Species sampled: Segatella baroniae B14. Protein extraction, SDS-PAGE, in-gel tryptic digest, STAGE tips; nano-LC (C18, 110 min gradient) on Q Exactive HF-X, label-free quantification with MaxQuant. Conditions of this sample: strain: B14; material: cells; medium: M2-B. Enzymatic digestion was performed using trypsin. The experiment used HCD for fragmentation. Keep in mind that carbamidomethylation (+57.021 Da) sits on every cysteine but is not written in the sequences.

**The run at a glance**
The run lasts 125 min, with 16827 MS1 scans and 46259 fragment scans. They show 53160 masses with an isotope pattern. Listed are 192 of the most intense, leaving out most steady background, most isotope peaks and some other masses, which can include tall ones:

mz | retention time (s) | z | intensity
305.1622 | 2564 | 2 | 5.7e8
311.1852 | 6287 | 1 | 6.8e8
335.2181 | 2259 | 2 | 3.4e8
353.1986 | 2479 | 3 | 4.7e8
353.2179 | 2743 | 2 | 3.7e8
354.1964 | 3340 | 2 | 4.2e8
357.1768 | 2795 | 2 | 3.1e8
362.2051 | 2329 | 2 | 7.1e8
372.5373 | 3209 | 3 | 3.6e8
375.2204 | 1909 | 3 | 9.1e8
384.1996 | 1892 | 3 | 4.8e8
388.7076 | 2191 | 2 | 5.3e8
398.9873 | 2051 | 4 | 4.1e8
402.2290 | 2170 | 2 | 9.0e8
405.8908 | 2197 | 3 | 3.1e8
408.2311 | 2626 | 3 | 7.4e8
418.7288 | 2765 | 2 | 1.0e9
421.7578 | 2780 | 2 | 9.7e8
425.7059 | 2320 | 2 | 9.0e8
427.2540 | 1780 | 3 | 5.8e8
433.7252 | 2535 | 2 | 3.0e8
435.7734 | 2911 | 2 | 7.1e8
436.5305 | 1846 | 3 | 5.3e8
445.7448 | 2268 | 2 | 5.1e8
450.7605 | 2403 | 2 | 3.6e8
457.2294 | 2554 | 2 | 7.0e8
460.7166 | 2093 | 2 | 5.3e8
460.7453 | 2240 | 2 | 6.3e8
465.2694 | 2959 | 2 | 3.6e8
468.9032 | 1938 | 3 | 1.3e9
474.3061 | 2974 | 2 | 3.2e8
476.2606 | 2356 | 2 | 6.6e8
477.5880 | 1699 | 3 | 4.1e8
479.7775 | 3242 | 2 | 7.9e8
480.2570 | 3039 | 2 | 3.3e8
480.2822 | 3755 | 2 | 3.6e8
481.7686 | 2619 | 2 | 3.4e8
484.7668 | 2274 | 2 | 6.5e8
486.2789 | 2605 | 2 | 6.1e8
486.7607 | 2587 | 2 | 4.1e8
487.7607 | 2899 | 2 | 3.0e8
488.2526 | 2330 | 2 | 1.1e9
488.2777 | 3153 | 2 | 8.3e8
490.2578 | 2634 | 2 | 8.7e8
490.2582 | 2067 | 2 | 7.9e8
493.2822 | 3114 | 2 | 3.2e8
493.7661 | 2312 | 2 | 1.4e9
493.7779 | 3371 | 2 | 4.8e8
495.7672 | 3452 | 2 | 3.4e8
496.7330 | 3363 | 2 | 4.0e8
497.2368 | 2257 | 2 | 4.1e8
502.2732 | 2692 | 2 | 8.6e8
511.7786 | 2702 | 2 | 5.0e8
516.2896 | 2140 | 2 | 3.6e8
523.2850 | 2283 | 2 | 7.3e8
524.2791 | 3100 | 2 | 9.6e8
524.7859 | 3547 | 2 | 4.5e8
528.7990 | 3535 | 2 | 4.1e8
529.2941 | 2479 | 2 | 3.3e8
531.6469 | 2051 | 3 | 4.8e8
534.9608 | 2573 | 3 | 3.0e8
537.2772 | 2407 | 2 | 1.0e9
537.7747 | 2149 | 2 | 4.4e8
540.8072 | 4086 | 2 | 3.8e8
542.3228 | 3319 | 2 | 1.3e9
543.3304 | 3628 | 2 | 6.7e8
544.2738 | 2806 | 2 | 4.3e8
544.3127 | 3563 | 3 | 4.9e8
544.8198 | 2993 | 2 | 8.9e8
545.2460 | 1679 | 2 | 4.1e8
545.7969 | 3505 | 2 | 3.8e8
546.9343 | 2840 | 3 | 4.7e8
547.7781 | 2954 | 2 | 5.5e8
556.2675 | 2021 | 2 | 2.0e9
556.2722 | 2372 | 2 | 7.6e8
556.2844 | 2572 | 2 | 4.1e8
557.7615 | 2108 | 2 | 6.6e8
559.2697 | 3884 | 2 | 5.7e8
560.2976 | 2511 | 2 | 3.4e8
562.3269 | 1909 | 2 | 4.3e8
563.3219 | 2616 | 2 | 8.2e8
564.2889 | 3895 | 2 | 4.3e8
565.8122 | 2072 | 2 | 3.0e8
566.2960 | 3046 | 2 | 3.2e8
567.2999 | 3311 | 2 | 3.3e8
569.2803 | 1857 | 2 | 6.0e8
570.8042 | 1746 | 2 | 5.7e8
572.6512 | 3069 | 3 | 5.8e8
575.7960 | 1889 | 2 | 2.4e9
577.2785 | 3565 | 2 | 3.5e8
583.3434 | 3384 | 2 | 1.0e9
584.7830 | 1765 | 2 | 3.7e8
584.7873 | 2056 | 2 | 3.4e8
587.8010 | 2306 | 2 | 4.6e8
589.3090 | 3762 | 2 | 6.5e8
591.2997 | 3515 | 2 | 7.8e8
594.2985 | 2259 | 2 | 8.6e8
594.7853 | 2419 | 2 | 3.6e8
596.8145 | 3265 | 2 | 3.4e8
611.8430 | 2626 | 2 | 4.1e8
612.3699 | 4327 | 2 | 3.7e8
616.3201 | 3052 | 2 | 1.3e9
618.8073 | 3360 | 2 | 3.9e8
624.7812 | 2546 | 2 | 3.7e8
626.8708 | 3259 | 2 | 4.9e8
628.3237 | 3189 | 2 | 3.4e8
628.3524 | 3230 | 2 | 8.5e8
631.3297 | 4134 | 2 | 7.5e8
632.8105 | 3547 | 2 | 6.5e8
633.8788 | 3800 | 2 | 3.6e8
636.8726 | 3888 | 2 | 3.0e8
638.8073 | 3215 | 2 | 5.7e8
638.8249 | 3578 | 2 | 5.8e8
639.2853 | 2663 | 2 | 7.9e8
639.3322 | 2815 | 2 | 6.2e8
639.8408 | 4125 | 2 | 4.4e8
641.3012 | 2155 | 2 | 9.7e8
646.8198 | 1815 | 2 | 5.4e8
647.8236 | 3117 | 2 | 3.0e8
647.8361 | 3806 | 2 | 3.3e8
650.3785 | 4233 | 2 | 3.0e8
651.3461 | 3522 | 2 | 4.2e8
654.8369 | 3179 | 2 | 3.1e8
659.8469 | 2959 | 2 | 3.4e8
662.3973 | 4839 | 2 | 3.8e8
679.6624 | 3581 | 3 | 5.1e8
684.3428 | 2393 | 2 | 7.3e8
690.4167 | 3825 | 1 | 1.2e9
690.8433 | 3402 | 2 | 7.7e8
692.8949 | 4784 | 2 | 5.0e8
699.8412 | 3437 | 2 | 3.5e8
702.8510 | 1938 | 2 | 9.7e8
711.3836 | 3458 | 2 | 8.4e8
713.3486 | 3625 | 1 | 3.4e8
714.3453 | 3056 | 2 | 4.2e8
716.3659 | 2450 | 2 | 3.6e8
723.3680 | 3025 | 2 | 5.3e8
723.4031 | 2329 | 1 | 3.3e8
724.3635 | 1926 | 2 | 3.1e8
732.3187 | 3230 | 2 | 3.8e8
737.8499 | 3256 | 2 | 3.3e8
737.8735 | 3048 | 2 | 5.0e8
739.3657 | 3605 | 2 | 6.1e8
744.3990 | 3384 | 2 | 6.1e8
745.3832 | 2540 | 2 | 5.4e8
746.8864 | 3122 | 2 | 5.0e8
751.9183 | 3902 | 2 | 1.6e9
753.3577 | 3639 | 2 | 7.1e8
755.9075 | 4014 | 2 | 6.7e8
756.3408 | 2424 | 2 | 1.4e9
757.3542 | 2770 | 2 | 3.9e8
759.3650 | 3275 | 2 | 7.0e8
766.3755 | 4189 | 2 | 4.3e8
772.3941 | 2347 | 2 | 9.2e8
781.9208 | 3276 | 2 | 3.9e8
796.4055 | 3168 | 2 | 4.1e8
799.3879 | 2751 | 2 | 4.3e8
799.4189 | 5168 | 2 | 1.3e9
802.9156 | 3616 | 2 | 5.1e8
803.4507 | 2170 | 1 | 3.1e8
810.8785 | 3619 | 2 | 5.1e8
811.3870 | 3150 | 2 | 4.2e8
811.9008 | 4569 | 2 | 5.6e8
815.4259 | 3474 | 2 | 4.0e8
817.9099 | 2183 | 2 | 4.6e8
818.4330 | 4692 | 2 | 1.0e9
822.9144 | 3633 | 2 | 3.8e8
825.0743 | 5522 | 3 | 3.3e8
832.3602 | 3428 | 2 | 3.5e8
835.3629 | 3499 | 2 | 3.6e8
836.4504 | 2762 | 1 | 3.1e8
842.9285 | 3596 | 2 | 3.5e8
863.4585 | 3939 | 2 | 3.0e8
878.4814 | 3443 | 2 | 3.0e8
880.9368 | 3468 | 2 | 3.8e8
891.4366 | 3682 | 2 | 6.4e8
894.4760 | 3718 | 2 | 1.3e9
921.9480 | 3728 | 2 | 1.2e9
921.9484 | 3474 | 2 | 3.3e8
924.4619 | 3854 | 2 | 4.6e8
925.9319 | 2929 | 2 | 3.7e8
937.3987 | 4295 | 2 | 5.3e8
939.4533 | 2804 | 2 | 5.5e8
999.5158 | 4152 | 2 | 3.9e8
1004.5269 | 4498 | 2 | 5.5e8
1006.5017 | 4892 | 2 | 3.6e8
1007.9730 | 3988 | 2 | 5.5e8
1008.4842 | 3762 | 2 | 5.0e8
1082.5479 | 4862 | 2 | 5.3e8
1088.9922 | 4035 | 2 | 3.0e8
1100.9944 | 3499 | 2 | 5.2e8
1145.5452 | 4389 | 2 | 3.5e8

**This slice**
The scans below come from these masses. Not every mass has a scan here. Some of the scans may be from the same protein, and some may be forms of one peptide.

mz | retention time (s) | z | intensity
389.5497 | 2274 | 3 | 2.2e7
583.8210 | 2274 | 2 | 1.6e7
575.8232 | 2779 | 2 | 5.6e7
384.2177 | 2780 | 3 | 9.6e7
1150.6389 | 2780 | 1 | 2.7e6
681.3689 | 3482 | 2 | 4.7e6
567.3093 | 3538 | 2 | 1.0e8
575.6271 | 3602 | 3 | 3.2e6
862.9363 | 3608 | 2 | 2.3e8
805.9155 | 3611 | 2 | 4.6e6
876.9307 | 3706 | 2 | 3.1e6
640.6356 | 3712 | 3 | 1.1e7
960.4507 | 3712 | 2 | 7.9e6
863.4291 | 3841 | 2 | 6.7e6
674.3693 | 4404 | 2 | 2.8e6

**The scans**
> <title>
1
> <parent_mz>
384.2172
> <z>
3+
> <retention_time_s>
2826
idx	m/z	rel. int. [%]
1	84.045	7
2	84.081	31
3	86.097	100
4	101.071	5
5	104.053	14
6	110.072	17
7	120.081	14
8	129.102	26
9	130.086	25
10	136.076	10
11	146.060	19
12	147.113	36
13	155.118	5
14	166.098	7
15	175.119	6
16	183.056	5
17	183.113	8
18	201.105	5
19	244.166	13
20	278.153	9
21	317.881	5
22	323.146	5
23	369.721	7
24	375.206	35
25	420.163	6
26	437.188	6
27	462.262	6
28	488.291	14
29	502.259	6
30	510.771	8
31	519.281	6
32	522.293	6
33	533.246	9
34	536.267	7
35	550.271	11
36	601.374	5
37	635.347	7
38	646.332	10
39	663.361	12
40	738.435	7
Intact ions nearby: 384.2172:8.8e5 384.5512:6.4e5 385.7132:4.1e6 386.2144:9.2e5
Identified fragments: y1 +K = 147.11, y2 +M = 278.15, y3 +P = 375.21, y4 +L = 488.29, y5 +I = 601.37, y6 +H = 738.44, y6(2+) = 369.72, y8(2+) +GQ = 462.26, y9(2+) +N = 519.28, b5 = 550.27, b6 +I = 663.36, y1-H2O = 129.10, y1-NH3 = 130.09, y9-NH3(2+) = 510.77, b5-NH3 = 533.25, b6-NH3 = 646.33, internal-GQH = 323.15, internal-NGQH = 437.19, Imm-Q-NH3 = 84.05, Imm-K-NH3 = 84.08, Imm-L/I = 86.10, Imm-Q = 101.07, Imm-M = 104.05, Imm-H = 110.07
Peptide candidates:
1. LNGQHILPMK (very high, 99%)

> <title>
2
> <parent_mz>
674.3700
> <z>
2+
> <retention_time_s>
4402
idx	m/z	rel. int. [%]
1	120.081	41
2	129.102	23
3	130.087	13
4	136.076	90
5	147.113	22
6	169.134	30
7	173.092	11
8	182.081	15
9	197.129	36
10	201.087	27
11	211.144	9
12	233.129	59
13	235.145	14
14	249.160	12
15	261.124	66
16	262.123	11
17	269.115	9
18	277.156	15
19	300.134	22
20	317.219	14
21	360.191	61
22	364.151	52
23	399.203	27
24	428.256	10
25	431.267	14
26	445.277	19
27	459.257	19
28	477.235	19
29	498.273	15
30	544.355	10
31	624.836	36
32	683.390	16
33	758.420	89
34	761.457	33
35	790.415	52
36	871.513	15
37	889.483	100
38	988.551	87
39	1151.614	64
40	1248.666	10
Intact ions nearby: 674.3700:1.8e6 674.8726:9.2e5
Identified fragments: y1 +K = 147.11, y3 +GL = 317.22, y4 +Q = 445.28, y7 +DMV = 790.42, y8 +V = 889.48, y9 +V = 988.55, y10 +Y = 1151.61, y11 +P = 1248.67, y11(2+) = 624.84, b2 +VP = 197.13, b3 +Y = 360.19, b4 +V = 459.26, y1-H2O = 129.10, y1-NH3 = 130.09, a2 = 169.13, a4 = 431.27, internal-PY-CO = 233.13, internal-PY = 261.12, internal-YVVD = 477.24, Imm-Y = 136.08
Peptide candidates:
1. VPYVVDMVQGLK (very high, 99%)

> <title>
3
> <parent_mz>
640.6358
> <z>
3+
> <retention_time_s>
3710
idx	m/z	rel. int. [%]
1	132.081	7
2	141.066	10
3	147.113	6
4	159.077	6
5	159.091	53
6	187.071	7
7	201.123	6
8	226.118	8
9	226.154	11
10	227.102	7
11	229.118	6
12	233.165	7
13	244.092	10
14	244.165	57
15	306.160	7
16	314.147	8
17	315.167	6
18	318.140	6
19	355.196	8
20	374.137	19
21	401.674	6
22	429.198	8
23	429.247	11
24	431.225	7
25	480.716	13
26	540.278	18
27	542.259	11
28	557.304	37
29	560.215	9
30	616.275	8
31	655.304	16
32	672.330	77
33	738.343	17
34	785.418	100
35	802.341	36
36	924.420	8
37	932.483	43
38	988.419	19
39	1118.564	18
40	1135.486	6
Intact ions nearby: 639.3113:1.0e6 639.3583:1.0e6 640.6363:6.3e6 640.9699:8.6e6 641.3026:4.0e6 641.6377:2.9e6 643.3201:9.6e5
Identified fragments: y1 +K = 147.11, y2 +P = 244.17, y4 +GQ = 429.25, y5 +Q = 557.30, y6 +D = 672.33, y7 +L = 785.42, y8 +F = 932.48, y9 +W = 1118.56, b2 +AD = 187.07, b3 +K = 315.17, b6 +NPE = 655.30, b7 +M[+15.9949] = 802.34, b7(2+) = 401.67, b8 +W = 988.42, b9 +F = 1135.49, y2-H2O = 226.15, y3-NH3 = 355.20, y5-NH3 = 540.28, b7-CH4SO = 738.34, b8-CH4SO = 924.42, b10-NH3(2+) = 616.28, a2 = 159.08, internal-LD-CO = 201.12, internal-QP = 226.12, internal-PE = 227.10, internal-LD = 229.12, internal-DQ = 244.09, internal-QGQ = 314.15, internal-PEM[+15.9949] = 374.14, internal-PEM[+15.9949]W = 560.22, Imm-W = 159.09
Peptide candidates:
1. ADKNPEM[+15.9949]WFLDQGQPK (very high, 99%)

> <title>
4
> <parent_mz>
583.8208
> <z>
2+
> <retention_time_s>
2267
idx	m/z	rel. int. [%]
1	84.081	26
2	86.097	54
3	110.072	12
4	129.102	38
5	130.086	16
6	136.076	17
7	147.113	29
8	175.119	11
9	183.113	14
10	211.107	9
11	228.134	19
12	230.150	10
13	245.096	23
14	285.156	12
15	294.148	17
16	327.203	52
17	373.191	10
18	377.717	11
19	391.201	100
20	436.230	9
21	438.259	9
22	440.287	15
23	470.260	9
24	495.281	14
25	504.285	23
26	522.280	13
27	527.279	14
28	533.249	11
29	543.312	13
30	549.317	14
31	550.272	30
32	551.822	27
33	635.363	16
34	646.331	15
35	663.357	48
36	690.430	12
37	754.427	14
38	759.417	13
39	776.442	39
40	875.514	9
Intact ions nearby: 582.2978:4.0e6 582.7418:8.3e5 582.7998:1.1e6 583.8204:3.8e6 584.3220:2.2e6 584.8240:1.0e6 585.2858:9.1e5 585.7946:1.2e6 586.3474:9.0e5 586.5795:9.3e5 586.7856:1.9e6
Relative to scan 1, this peptide measures about 16.00 Da heavier. The peaks in common include scan 1's b5, b6 and y1. Moved by the same mass, divided by the ion's charge: that scan's y2 to 294.15, y3 to 391.20, y4 to 504.29, y6 to 754.43, y6(2+) to 377.72.
Identified fragments: y1 +K = 147.11, y2 +M[+15.9949] = 294.15, y3 +P = 391.20, y4 +L = 504.29, y6 +HI = 754.43, y6(2+) = 377.72, y8(2+) +GQ = 470.26, y9(2+) +N = 527.28, b2 +LN = 228.13, b3 +G = 285.16, b5 +QH = 550.27, b6 +I = 663.36, b7 +L = 776.44, y1-H2O = 129.10, y1-NH3 = 130.09, y2-CH4SO = 230.15, y3-CH4SO = 327.20, y3-H2O = 373.19, y4-CH4SO = 440.29, y6-CH4SO = 690.43, y8-CH4SO = 875.51, y8-CH4SO(2+) = 438.26, y9-CH4SO(2+) = 495.28, b2-NH3 = 211.11, b5-NH3 = 533.25, b6-NH3 = 646.33, b7-NH3 = 759.42, a5 = 522.28, a6 = 635.36, p-CH4SO(2+) = 551.82, internal-PM[+15.9949] = 245.10, internal-GQHI = 436.23, Imm-K-NH3 = 84.08, Imm-L/I = 86.10, Imm-H = 110.07
Peptide candidates:
1. LNGQHILPM[+15.9949]K (very high, 99%)

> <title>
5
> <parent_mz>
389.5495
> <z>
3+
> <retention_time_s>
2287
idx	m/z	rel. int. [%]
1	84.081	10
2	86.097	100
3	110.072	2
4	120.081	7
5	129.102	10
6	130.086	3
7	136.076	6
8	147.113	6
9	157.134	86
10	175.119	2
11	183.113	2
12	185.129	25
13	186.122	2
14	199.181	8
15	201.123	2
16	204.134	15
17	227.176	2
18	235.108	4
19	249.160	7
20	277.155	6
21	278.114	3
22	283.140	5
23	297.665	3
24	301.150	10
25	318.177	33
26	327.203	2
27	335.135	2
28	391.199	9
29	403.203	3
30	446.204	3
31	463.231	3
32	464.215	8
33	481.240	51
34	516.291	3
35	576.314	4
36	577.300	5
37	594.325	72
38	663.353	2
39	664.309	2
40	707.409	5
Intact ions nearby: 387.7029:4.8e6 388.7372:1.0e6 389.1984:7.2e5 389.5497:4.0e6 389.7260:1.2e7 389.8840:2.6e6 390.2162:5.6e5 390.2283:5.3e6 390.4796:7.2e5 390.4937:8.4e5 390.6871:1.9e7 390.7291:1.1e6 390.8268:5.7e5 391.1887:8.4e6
The same neutral mass as scan 4, in a different charge state and at about the same time. The peaks in common include scan 4's b6, y1 and y3.
Identified fragments: y1 +K = 147.11, y3 +PM[+15.9949] = 391.20, b6 = 663.35, y1-H2O = 129.10, y1-NH3 = 130.09, y3-CH4SO = 327.20, Imm-K-NH3 = 84.08, Imm-L/I = 86.10, Imm-H = 110.07
Peptide candidates:
1. LNGQHILPM[+15.9949]K (high, 90%)
Probably co-isolated: ALIYNGK, charge 2, m/z 389.73; its peaks: b2 = 185.13, y2 = 204.13, y3 = 318.18, y4 = 481.24, y5 = 594.33, y6 = 707.41

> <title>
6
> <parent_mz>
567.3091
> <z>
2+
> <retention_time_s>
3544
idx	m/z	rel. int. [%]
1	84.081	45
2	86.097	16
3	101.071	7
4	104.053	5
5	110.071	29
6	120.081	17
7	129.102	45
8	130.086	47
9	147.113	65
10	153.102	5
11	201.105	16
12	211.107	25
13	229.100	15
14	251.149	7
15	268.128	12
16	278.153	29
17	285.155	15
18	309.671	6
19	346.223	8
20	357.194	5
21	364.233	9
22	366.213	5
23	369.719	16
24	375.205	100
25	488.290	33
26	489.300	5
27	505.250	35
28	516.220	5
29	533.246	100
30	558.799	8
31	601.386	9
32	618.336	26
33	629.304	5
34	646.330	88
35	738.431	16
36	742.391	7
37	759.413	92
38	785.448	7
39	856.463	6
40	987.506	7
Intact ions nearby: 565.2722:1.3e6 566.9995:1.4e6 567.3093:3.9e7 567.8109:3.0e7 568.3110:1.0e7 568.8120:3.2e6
Against scan 1, this peptide measures about 17.03 Da lighter. Recurring here: scan 1's y1, y2, y3, y4, y6 and y6(2+). Moved by the same mass: that scan's b5 to 533.25, b6 to 646.33.
Identified fragments: y1 +K = 147.11, y2 +M = 278.15, y3 +P = 375.21, y4 +L = 488.29, y6 +HI = 738.43, y6(2+) = 369.72, b2 +LN[-17.0265] = 211.11, b3 +G = 268.13, b5 +QH = 533.25, b6 +I = 646.33, b7 +L = 759.41, b8 +P = 856.46, b9 +M = 987.51, y1-H2O = 129.10, y1-NH3 = 130.09, y3-H2O = 357.19, b5-NH3 = 516.22, b6-NH3 = 629.30, b7-NH3 = 742.39, a5 = 505.25, a6 = 618.34, p-NH3(2+) = 558.80, internal-PM-CO = 201.11, internal-PM = 229.10, internal-HI = 251.15, internal-HIL = 364.23, Imm-K-NH3 = 84.08, Imm-L/I = 86.10, Imm-Q = 101.07, Imm-M = 104.05, Imm-H = 110.07
Peptide candidates:
1. LN[-17.0265]GQHILPMK (low, 60%)
2. LNGQ[-17.0265]HILPMK (very low, 15%)
These differ only in where the modification sits.

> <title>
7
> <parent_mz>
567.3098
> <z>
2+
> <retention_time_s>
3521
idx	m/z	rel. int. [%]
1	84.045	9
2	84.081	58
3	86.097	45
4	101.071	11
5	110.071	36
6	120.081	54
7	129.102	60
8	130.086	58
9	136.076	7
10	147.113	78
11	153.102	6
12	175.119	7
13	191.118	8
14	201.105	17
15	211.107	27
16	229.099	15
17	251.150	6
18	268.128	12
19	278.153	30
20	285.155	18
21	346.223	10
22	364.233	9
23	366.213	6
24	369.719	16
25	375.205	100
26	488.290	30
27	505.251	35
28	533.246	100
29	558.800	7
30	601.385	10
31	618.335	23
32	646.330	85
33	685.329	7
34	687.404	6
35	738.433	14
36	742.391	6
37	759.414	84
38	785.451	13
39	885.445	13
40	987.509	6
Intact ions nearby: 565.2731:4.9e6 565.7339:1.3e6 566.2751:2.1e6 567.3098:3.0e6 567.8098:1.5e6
Identified fragments: y1 +K = 147.11, y2 +M = 278.15, y3 +P = 375.21, y4 +L = 488.29, y6 +HI = 738.43, y6(2+) = 369.72, b2 +LN[-17.0265] = 211.11, b3 +G = 268.13, b5 +QH = 533.25, b6 +I = 646.33, b7 +L = 759.41, b9 +PM = 987.51, y1-H2O = 129.10, y1-NH3 = 130.09, b7-NH3 = 742.39, a5 = 505.25, a6 = 618.34, p-NH3(2+) = 558.80, internal-PM-CO = 201.11, internal-PM = 229.10, internal-HI = 251.15, internal-HIL = 364.23, Imm-Q-NH3 = 84.05, Imm-K-NH3 = 84.08, Imm-L/I = 86.10, Imm-Q = 101.07, Imm-H = 110.07
Peptide candidates:
1. LN[-17.0265]GQHILPMK (low, 50%)
2. LNGQ[-17.0265]HILPMK (very low, 25%)
These differ only in where the modification sits.

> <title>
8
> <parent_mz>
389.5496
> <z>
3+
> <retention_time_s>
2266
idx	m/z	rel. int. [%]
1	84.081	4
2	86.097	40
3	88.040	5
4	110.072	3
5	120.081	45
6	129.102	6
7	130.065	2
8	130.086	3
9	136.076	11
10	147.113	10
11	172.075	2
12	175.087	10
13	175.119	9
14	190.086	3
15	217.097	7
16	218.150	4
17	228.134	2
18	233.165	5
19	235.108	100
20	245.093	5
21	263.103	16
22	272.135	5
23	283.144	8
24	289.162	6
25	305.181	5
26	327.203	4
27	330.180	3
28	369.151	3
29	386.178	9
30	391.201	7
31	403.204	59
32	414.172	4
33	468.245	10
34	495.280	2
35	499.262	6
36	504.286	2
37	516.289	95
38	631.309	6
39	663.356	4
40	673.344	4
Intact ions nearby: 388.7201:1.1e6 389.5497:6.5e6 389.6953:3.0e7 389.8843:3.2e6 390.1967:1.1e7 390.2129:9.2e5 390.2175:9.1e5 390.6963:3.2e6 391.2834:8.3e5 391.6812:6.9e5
Same neutral mass as scan 4, in a different charge state and at about the same time. Shared peaks include that scan's b2, b6, y1, y3 and y4.
Identified fragments: y1 +K = 147.11, y3 +PM[+15.9949] = 391.20, y4 +L = 504.29, b2 +LN = 228.13, b6 = 663.36, y1-H2O = 129.10, y1-NH3 = 130.09, y3-CH4SO = 327.20, Imm-K-NH3 = 84.08, Imm-L/I = 86.10, Imm-H = 110.07
Peptide candidates:
1. LNGQHILPM[+15.9949]K (high, 90%)

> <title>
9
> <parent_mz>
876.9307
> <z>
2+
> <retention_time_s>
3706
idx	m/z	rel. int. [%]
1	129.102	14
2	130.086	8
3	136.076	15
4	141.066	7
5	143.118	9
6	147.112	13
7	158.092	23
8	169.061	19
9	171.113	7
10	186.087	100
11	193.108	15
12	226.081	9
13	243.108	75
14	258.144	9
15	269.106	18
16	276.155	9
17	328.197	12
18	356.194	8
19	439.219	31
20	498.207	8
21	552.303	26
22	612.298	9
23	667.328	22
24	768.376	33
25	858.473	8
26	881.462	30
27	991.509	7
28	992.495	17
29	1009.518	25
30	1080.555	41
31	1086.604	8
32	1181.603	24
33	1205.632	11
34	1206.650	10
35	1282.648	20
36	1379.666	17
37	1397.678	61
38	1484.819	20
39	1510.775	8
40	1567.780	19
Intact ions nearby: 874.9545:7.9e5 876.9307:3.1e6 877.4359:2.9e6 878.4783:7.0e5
Identified fragments: y1 +K = 147.11, y2 +E = 276.16, y3 +Y = 439.22, y4 +I = 552.30, y5 +D = 667.33, y6 +T = 768.38, y7 +L = 881.46, y8 +Q = 1009.52, y9 +A = 1080.56, y10 +T = 1181.60, y11 +T = 1282.65, y12 +S[+27.9949] = 1397.68, y14 +GI = 1567.78, b2 +NA = 186.09, b3 +G = 243.11, b4 +I = 356.19, y1-H2O = 129.10, y1-NH3 = 130.09, y2-H2O = 258.14, y8-H2O = 991.51, y8-NH3 = 992.50, y12-H2O = 1379.67, b2-NH3 = 169.06, b3-NH3 = 226.08, a2 = 158.09, a4 = 328.20, internal-GI-CO = 143.12, internal-GI = 171.11, Imm-Y = 136.08
Peptide candidates:
1. NAGIS[+27.9949]TTAQLTDIYEK (high, 90%)

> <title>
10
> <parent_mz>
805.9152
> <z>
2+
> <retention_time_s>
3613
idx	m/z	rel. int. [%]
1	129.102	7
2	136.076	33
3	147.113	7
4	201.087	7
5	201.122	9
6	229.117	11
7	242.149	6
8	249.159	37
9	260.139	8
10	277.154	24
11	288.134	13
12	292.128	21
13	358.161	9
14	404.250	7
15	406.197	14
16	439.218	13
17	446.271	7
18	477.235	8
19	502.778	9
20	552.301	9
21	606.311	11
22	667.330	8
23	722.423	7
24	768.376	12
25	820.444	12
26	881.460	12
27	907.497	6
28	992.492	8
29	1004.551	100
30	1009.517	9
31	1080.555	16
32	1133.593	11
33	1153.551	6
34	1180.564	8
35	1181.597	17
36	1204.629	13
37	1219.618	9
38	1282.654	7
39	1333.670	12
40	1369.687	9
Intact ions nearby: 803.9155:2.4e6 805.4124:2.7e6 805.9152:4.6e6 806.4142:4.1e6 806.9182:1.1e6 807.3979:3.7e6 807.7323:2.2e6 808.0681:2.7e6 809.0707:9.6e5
Compared with scan 9, this peptide measures about 142.03 Da lighter. Shared peaks include that scan's y4, y5, y6, y7, y8, y9, y10 and y11.
Identified fragments: y1 +K = 147.11, y3 +YE = 439.22, y4 +I = 552.30, y5 +D = 667.33, y6 +T = 768.38, y7 +L = 881.46, y8 +Q = 1009.52, y9 +A = 1080.56, y10 +T = 1181.60, y11 +T = 1282.65, y12 +S = 1369.69, b3 +AGI = 242.15, y1-H2O = 129.10, y8-NH3 = 992.49, internal-IYE = 406.20, Imm-Y = 136.08
Peptide candidates:
1. AGISTTAQLTDIYEK (very high, 99%)

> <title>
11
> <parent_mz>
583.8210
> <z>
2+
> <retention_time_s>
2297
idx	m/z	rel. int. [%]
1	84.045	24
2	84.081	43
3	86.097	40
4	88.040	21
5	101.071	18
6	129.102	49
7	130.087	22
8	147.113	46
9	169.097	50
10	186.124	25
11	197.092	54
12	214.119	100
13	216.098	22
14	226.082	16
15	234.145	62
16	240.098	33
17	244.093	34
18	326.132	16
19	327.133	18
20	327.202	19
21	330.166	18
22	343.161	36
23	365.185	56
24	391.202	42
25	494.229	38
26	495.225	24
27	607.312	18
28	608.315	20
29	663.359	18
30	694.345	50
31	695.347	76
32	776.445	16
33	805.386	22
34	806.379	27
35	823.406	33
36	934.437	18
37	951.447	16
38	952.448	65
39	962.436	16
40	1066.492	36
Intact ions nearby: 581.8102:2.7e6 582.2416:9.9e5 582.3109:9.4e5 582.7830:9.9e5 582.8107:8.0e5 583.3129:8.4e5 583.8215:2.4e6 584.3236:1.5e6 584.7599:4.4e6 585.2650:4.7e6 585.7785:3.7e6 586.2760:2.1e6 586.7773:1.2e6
Same precursor as scan 4. The peaks in common include scan 4's b6, b7, y1 and y3.
Identified fragments: y1 +K = 147.11, y3 +PM[+15.9949] = 391.20, b6 = 663.36, b7 +L = 776.45, y1-H2O = 129.10, y1-NH3 = 130.09, y3-CH4SO = 327.20, Imm-Q-NH3 = 84.05, Imm-K-NH3 = 84.08, Imm-L/I = 86.10, Imm-Q = 101.07
Peptide candidates:
1. LNGQHILPM[+15.9949]K (high, 90%)
Probably co-isolated: VNEQSLEMSK, charge 2, m/z 582.78; its peaks: b2 = 214.12, y2 = 234.15, b3 = 343.16, y3 = 365.19, y4 = 494.23, y5 = 607.31, y6 = 694.35, y8 = 951.45

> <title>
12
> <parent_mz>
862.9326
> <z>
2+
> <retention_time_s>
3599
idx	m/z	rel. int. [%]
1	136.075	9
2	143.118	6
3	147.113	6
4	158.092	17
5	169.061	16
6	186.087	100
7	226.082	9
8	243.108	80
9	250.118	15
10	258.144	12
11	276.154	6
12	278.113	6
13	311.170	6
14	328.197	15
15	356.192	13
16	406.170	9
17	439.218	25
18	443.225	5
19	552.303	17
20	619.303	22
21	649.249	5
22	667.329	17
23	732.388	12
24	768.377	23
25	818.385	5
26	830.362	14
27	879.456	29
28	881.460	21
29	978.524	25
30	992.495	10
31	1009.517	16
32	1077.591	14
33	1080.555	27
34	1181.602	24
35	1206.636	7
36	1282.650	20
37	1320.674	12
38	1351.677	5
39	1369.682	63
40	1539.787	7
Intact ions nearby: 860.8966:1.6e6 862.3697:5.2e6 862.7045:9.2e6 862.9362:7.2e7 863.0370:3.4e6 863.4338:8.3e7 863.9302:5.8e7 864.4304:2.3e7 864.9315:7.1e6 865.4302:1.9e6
Relative to scan 9, the neutral mass is about 28.00 Da lighter. Shared peaks include that scan's y4, y5, y6, y7, y8, y9, y10 and y11. Shifted by that mass: scan 9's y12 to 1369.68, y14 to 1539.79.
Identified fragments: y1 +K = 147.11, y2 +E = 276.15, y3 +Y = 439.22, y4 +I = 552.30, y5 +D = 667.33, y6 +T = 768.38, y7 +L = 881.46, y8 +Q = 1009.52, y9 +A = 1080.56, y10 +T = 1181.60, y11 +T = 1282.65, y12 +S = 1369.68, y14 +GI = 1539.79, b2 +NA = 186.09, b3 +G = 243.11, b4 +I = 356.19, b5 +S = 443.23, y2-H2O = 258.14, y8-NH3 = 992.50, y12-H2O = 1351.68, b2-NH3 = 169.06, b3-NH3 = 226.08, a2 = 158.09, a4 = 328.20, Imm-Y = 136.08
Peptide candidates:
1. NAGISTTAQLTDIYEK (high, 90%)
Probably co-isolated: NYQNEVVFLSQEQK, charge 2, m/z 863.42; its peaks: b2 = 278.11, b3 = 406.17, y5 = 619.30, y6 = 732.39, y7 = 879.46, y8 = 978.52, y9 = 1077.59, y10 = 1206.64, y11 = 1320.67

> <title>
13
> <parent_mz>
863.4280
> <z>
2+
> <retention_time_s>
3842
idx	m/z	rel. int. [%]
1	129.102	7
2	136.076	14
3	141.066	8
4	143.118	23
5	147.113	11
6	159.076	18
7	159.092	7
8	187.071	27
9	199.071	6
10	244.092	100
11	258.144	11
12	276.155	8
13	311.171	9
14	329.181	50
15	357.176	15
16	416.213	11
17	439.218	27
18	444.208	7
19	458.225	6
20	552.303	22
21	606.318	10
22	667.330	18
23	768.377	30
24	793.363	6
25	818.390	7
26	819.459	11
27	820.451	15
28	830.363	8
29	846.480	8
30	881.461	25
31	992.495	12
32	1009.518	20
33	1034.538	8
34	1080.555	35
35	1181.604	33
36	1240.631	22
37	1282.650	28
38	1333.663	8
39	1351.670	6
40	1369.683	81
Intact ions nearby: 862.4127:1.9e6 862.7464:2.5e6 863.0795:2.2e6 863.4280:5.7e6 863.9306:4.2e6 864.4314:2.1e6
Relative to scan 12, this peptide measures about 0.99 Da heavier. Shared peaks include that scan's y5, y6, y7, y8, y9, y10, y11 and y12. Moved by the same mass: that scan's b2 to 187.07, b3 to 244.09, b4 to 357.18, b5 to 444.21.
Identified fragments: y1 +K = 147.11, y2 +E = 276.16, y3 +Y = 439.22, y4 +I = 552.30, y5 +D = 667.33, y6 +T = 768.38, y7 +L = 881.46, y8 +Q = 1009.52, y9 +A = 1080.56, y10 +T = 1181.60, y11 +T = 1282.65, y12 +S = 1369.68, b2 +N[+0.9840]A = 187.07, b3 +G = 244.09, b4 +I = 357.18, b5 +S = 444.21, y1-H2O = 129.10, y2-H2O = 258.14, y8-NH3 = 992.50, y12-H2O = 1351.67, a2 = 159.08, a4 = 329.18, a5 = 416.21, internal-QLTD = 458.23, Imm-Y = 136.08
Peptide candidates:
1. N[+0.9840]AGISTTAQLTDIYEK (very high, 98%)

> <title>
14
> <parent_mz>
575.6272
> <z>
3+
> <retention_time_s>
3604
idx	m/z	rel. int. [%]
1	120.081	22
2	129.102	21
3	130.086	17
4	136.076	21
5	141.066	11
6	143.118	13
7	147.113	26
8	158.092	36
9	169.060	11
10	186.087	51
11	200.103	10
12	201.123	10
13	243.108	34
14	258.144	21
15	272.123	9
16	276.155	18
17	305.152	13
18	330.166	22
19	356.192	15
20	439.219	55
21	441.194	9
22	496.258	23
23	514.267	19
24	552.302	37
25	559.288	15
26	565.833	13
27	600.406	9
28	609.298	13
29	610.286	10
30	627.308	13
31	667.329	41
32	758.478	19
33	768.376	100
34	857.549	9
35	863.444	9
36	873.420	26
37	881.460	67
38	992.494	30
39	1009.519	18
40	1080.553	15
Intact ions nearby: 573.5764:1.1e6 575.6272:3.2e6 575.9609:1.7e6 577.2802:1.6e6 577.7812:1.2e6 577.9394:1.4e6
Same neutral mass as scan 12, at another charge and at about the same time. The peaks in common include that scan's y2, y3, y4, y5, y6, y7, y8 and y9.
Identified fragments: y1 +K = 147.11, y2 +E = 276.16, y3 +Y = 439.22, y4 +I = 552.30, y5 +D = 667.33, y6 +T = 768.38, y7 +L = 881.46, y8 +Q = 1009.52, y9 +A = 1080.55, b2 +NA = 186.09, b3 +G = 243.11, b4 +I = 356.19, y1-H2O = 129.10, y1-NH3 = 130.09, y2-H2O = 258.14, y7-H2O = 863.44, y8-NH3 = 992.49, y8-H2O(2+) = 496.26, b2-NH3 = 169.06, b7-H2O = 627.31, a2 = 158.09, internal-AQ = 200.10, internal-IS = 201.12, internal-LTD = 330.17, Imm-Y = 136.08
Peptide candidates:
1. NAGISTTAQLTDIYEK (very high, 99%)

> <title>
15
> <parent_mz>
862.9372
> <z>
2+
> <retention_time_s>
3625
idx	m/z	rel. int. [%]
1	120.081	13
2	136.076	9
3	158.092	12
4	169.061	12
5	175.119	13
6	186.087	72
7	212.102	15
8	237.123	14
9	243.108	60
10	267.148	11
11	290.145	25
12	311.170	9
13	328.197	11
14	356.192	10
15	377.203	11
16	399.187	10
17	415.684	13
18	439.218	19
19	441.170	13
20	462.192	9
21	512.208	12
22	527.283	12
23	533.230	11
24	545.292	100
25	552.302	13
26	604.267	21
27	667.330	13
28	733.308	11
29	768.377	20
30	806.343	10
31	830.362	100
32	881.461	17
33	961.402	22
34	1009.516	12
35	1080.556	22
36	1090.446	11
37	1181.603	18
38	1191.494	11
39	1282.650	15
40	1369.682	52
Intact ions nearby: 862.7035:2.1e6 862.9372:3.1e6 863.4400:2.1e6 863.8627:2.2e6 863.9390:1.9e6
The same neutral mass as scan 14, in a different charge state and at about the same time. Recurring here: scan 14's b4, y3, y4, y5, y6, y7, y8 and y9.
Identified fragments: y3 +YEK = 439.22, y4 +I = 552.30, y5 +D = 667.33, y6 +T = 768.38, y7 +L = 881.46, y8 +Q = 1009.52, y9 +A = 1080.56, y10 +T = 1181.60, y11 +T = 1282.65, y12 +S = 1369.68, b2 +NA = 186.09, b3 +G = 243.11, b4 +I = 356.19, b2-NH3 = 169.06, a2 = 158.09, a4 = 328.20, Imm-Y = 136.08
Peptide candidates:
1. NAGISTTAQLTDIYEK (very high, 99%)

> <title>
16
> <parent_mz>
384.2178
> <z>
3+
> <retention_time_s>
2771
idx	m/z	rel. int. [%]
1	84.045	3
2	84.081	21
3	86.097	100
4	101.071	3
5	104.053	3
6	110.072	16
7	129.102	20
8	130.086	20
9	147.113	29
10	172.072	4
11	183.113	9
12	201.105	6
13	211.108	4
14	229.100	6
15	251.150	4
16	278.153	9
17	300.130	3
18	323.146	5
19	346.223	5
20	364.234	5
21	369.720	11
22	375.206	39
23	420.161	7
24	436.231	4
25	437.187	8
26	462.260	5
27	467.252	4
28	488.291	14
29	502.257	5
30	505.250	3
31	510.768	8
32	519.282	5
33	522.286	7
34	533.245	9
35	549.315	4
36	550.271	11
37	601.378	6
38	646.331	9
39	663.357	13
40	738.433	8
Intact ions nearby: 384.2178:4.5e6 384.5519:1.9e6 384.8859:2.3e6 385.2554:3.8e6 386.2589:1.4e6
The same precursor as scan 1. The peaks in common include that scan's y2, y3, y4, y5, y6, y6(2+), y8(2+) and y9(2+).
Identified fragments: y1 +K = 147.11, y2 +M = 278.15, y3 +P = 375.21, y4 +L = 488.29, y5 +I = 601.38, y6 +H = 738.43, y6(2+) = 369.72, y8(2+) +GQ = 462.26, y9(2+) +N = 519.28, b5 = 550.27, b6 +I = 663.36, y1-H2O = 129.10, y1-NH3 = 130.09, y9-NH3(2+) = 510.77, b2-NH3 = 211.11, b5-NH3 = 533.25, b6-NH3 = 646.33, internal-NG = 172.07, internal-PM-CO = 201.11, internal-PM = 229.10, internal-HI = 251.15, internal-NGQ = 300.13, internal-GQH = 323.15, internal-HIL = 364.23, internal-GQHI = 436.23, internal-NGQH = 437.19, Imm-Q-NH3 = 84.05, Imm-K-NH3 = 84.08, Imm-L/I = 86.10, Imm-Q = 101.07, Imm-M = 104.05, Imm-H = 110.07
Peptide candidates:
1. LNGQHILPMK (very high, 99%)

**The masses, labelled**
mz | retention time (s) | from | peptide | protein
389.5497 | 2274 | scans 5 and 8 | LNGQHILPM[+15.9949]K | Exo-1,4-beta glucosidase (D8DY03)
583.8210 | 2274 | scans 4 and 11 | LNGQHILPM[+15.9949]K | Exo-1,4-beta glucosidase (D8DY03)
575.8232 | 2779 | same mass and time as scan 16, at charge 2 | LNGQHILPMK | Exo-1,4-beta glucosidase (D8DY03)
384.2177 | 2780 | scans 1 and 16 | LNGQHILPMK | Exo-1,4-beta glucosidase (D8DY03)
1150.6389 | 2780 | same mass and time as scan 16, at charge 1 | LNGQHILPMK | Exo-1,4-beta glucosidase (D8DY03)
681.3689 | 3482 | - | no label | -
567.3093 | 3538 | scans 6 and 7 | LN[-17.0265]GQHILPMK (uncertain) | Exo-1,4-beta glucosidase (D8DY03), if the peptide is right
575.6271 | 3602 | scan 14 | NAGISTTAQLTDIYEK | Exo-1,4-beta glucosidase (D8DY03)
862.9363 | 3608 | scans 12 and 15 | NAGISTTAQLTDIYEK | Exo-1,4-beta glucosidase (D8DY03)
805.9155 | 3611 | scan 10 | AGISTTAQLTDIYEK | Exo-1,4-beta glucosidase (D8DY03)
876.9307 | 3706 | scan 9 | NAGIS[+27.9949]TTAQLTDIYEK | Exo-1,4-beta glucosidase (D8DY03)
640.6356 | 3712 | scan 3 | ADKNPEM[+15.9949]WFLDQGQPK | Exo-1,4-beta glucosidase (D8DY03)
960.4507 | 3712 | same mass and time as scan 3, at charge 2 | ADKNPEM[+15.9949]WFLDQGQPK | Exo-1,4-beta glucosidase (D8DY03)
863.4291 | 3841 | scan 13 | N[+0.9840]AGISTTAQLTDIYEK | Exo-1,4-beta glucosidase (D8DY03)
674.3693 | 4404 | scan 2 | VPYVVDMVQGLK | Exo-1,4-beta glucosidase (D8DY03)

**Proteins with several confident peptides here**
- Scans 1, 2, 3, 4, 5, 8, 9, 10, 11, 12, 13, 14, 15 and 16: 5 peptides of Exo-1,4-beta glucosidase (PBR_0352, D8DY03, Segatella baroniae). These scans cover residues 371-380, 407-434 and 445-460 of its 785 residues. Scans 6 and 7 may belong here too.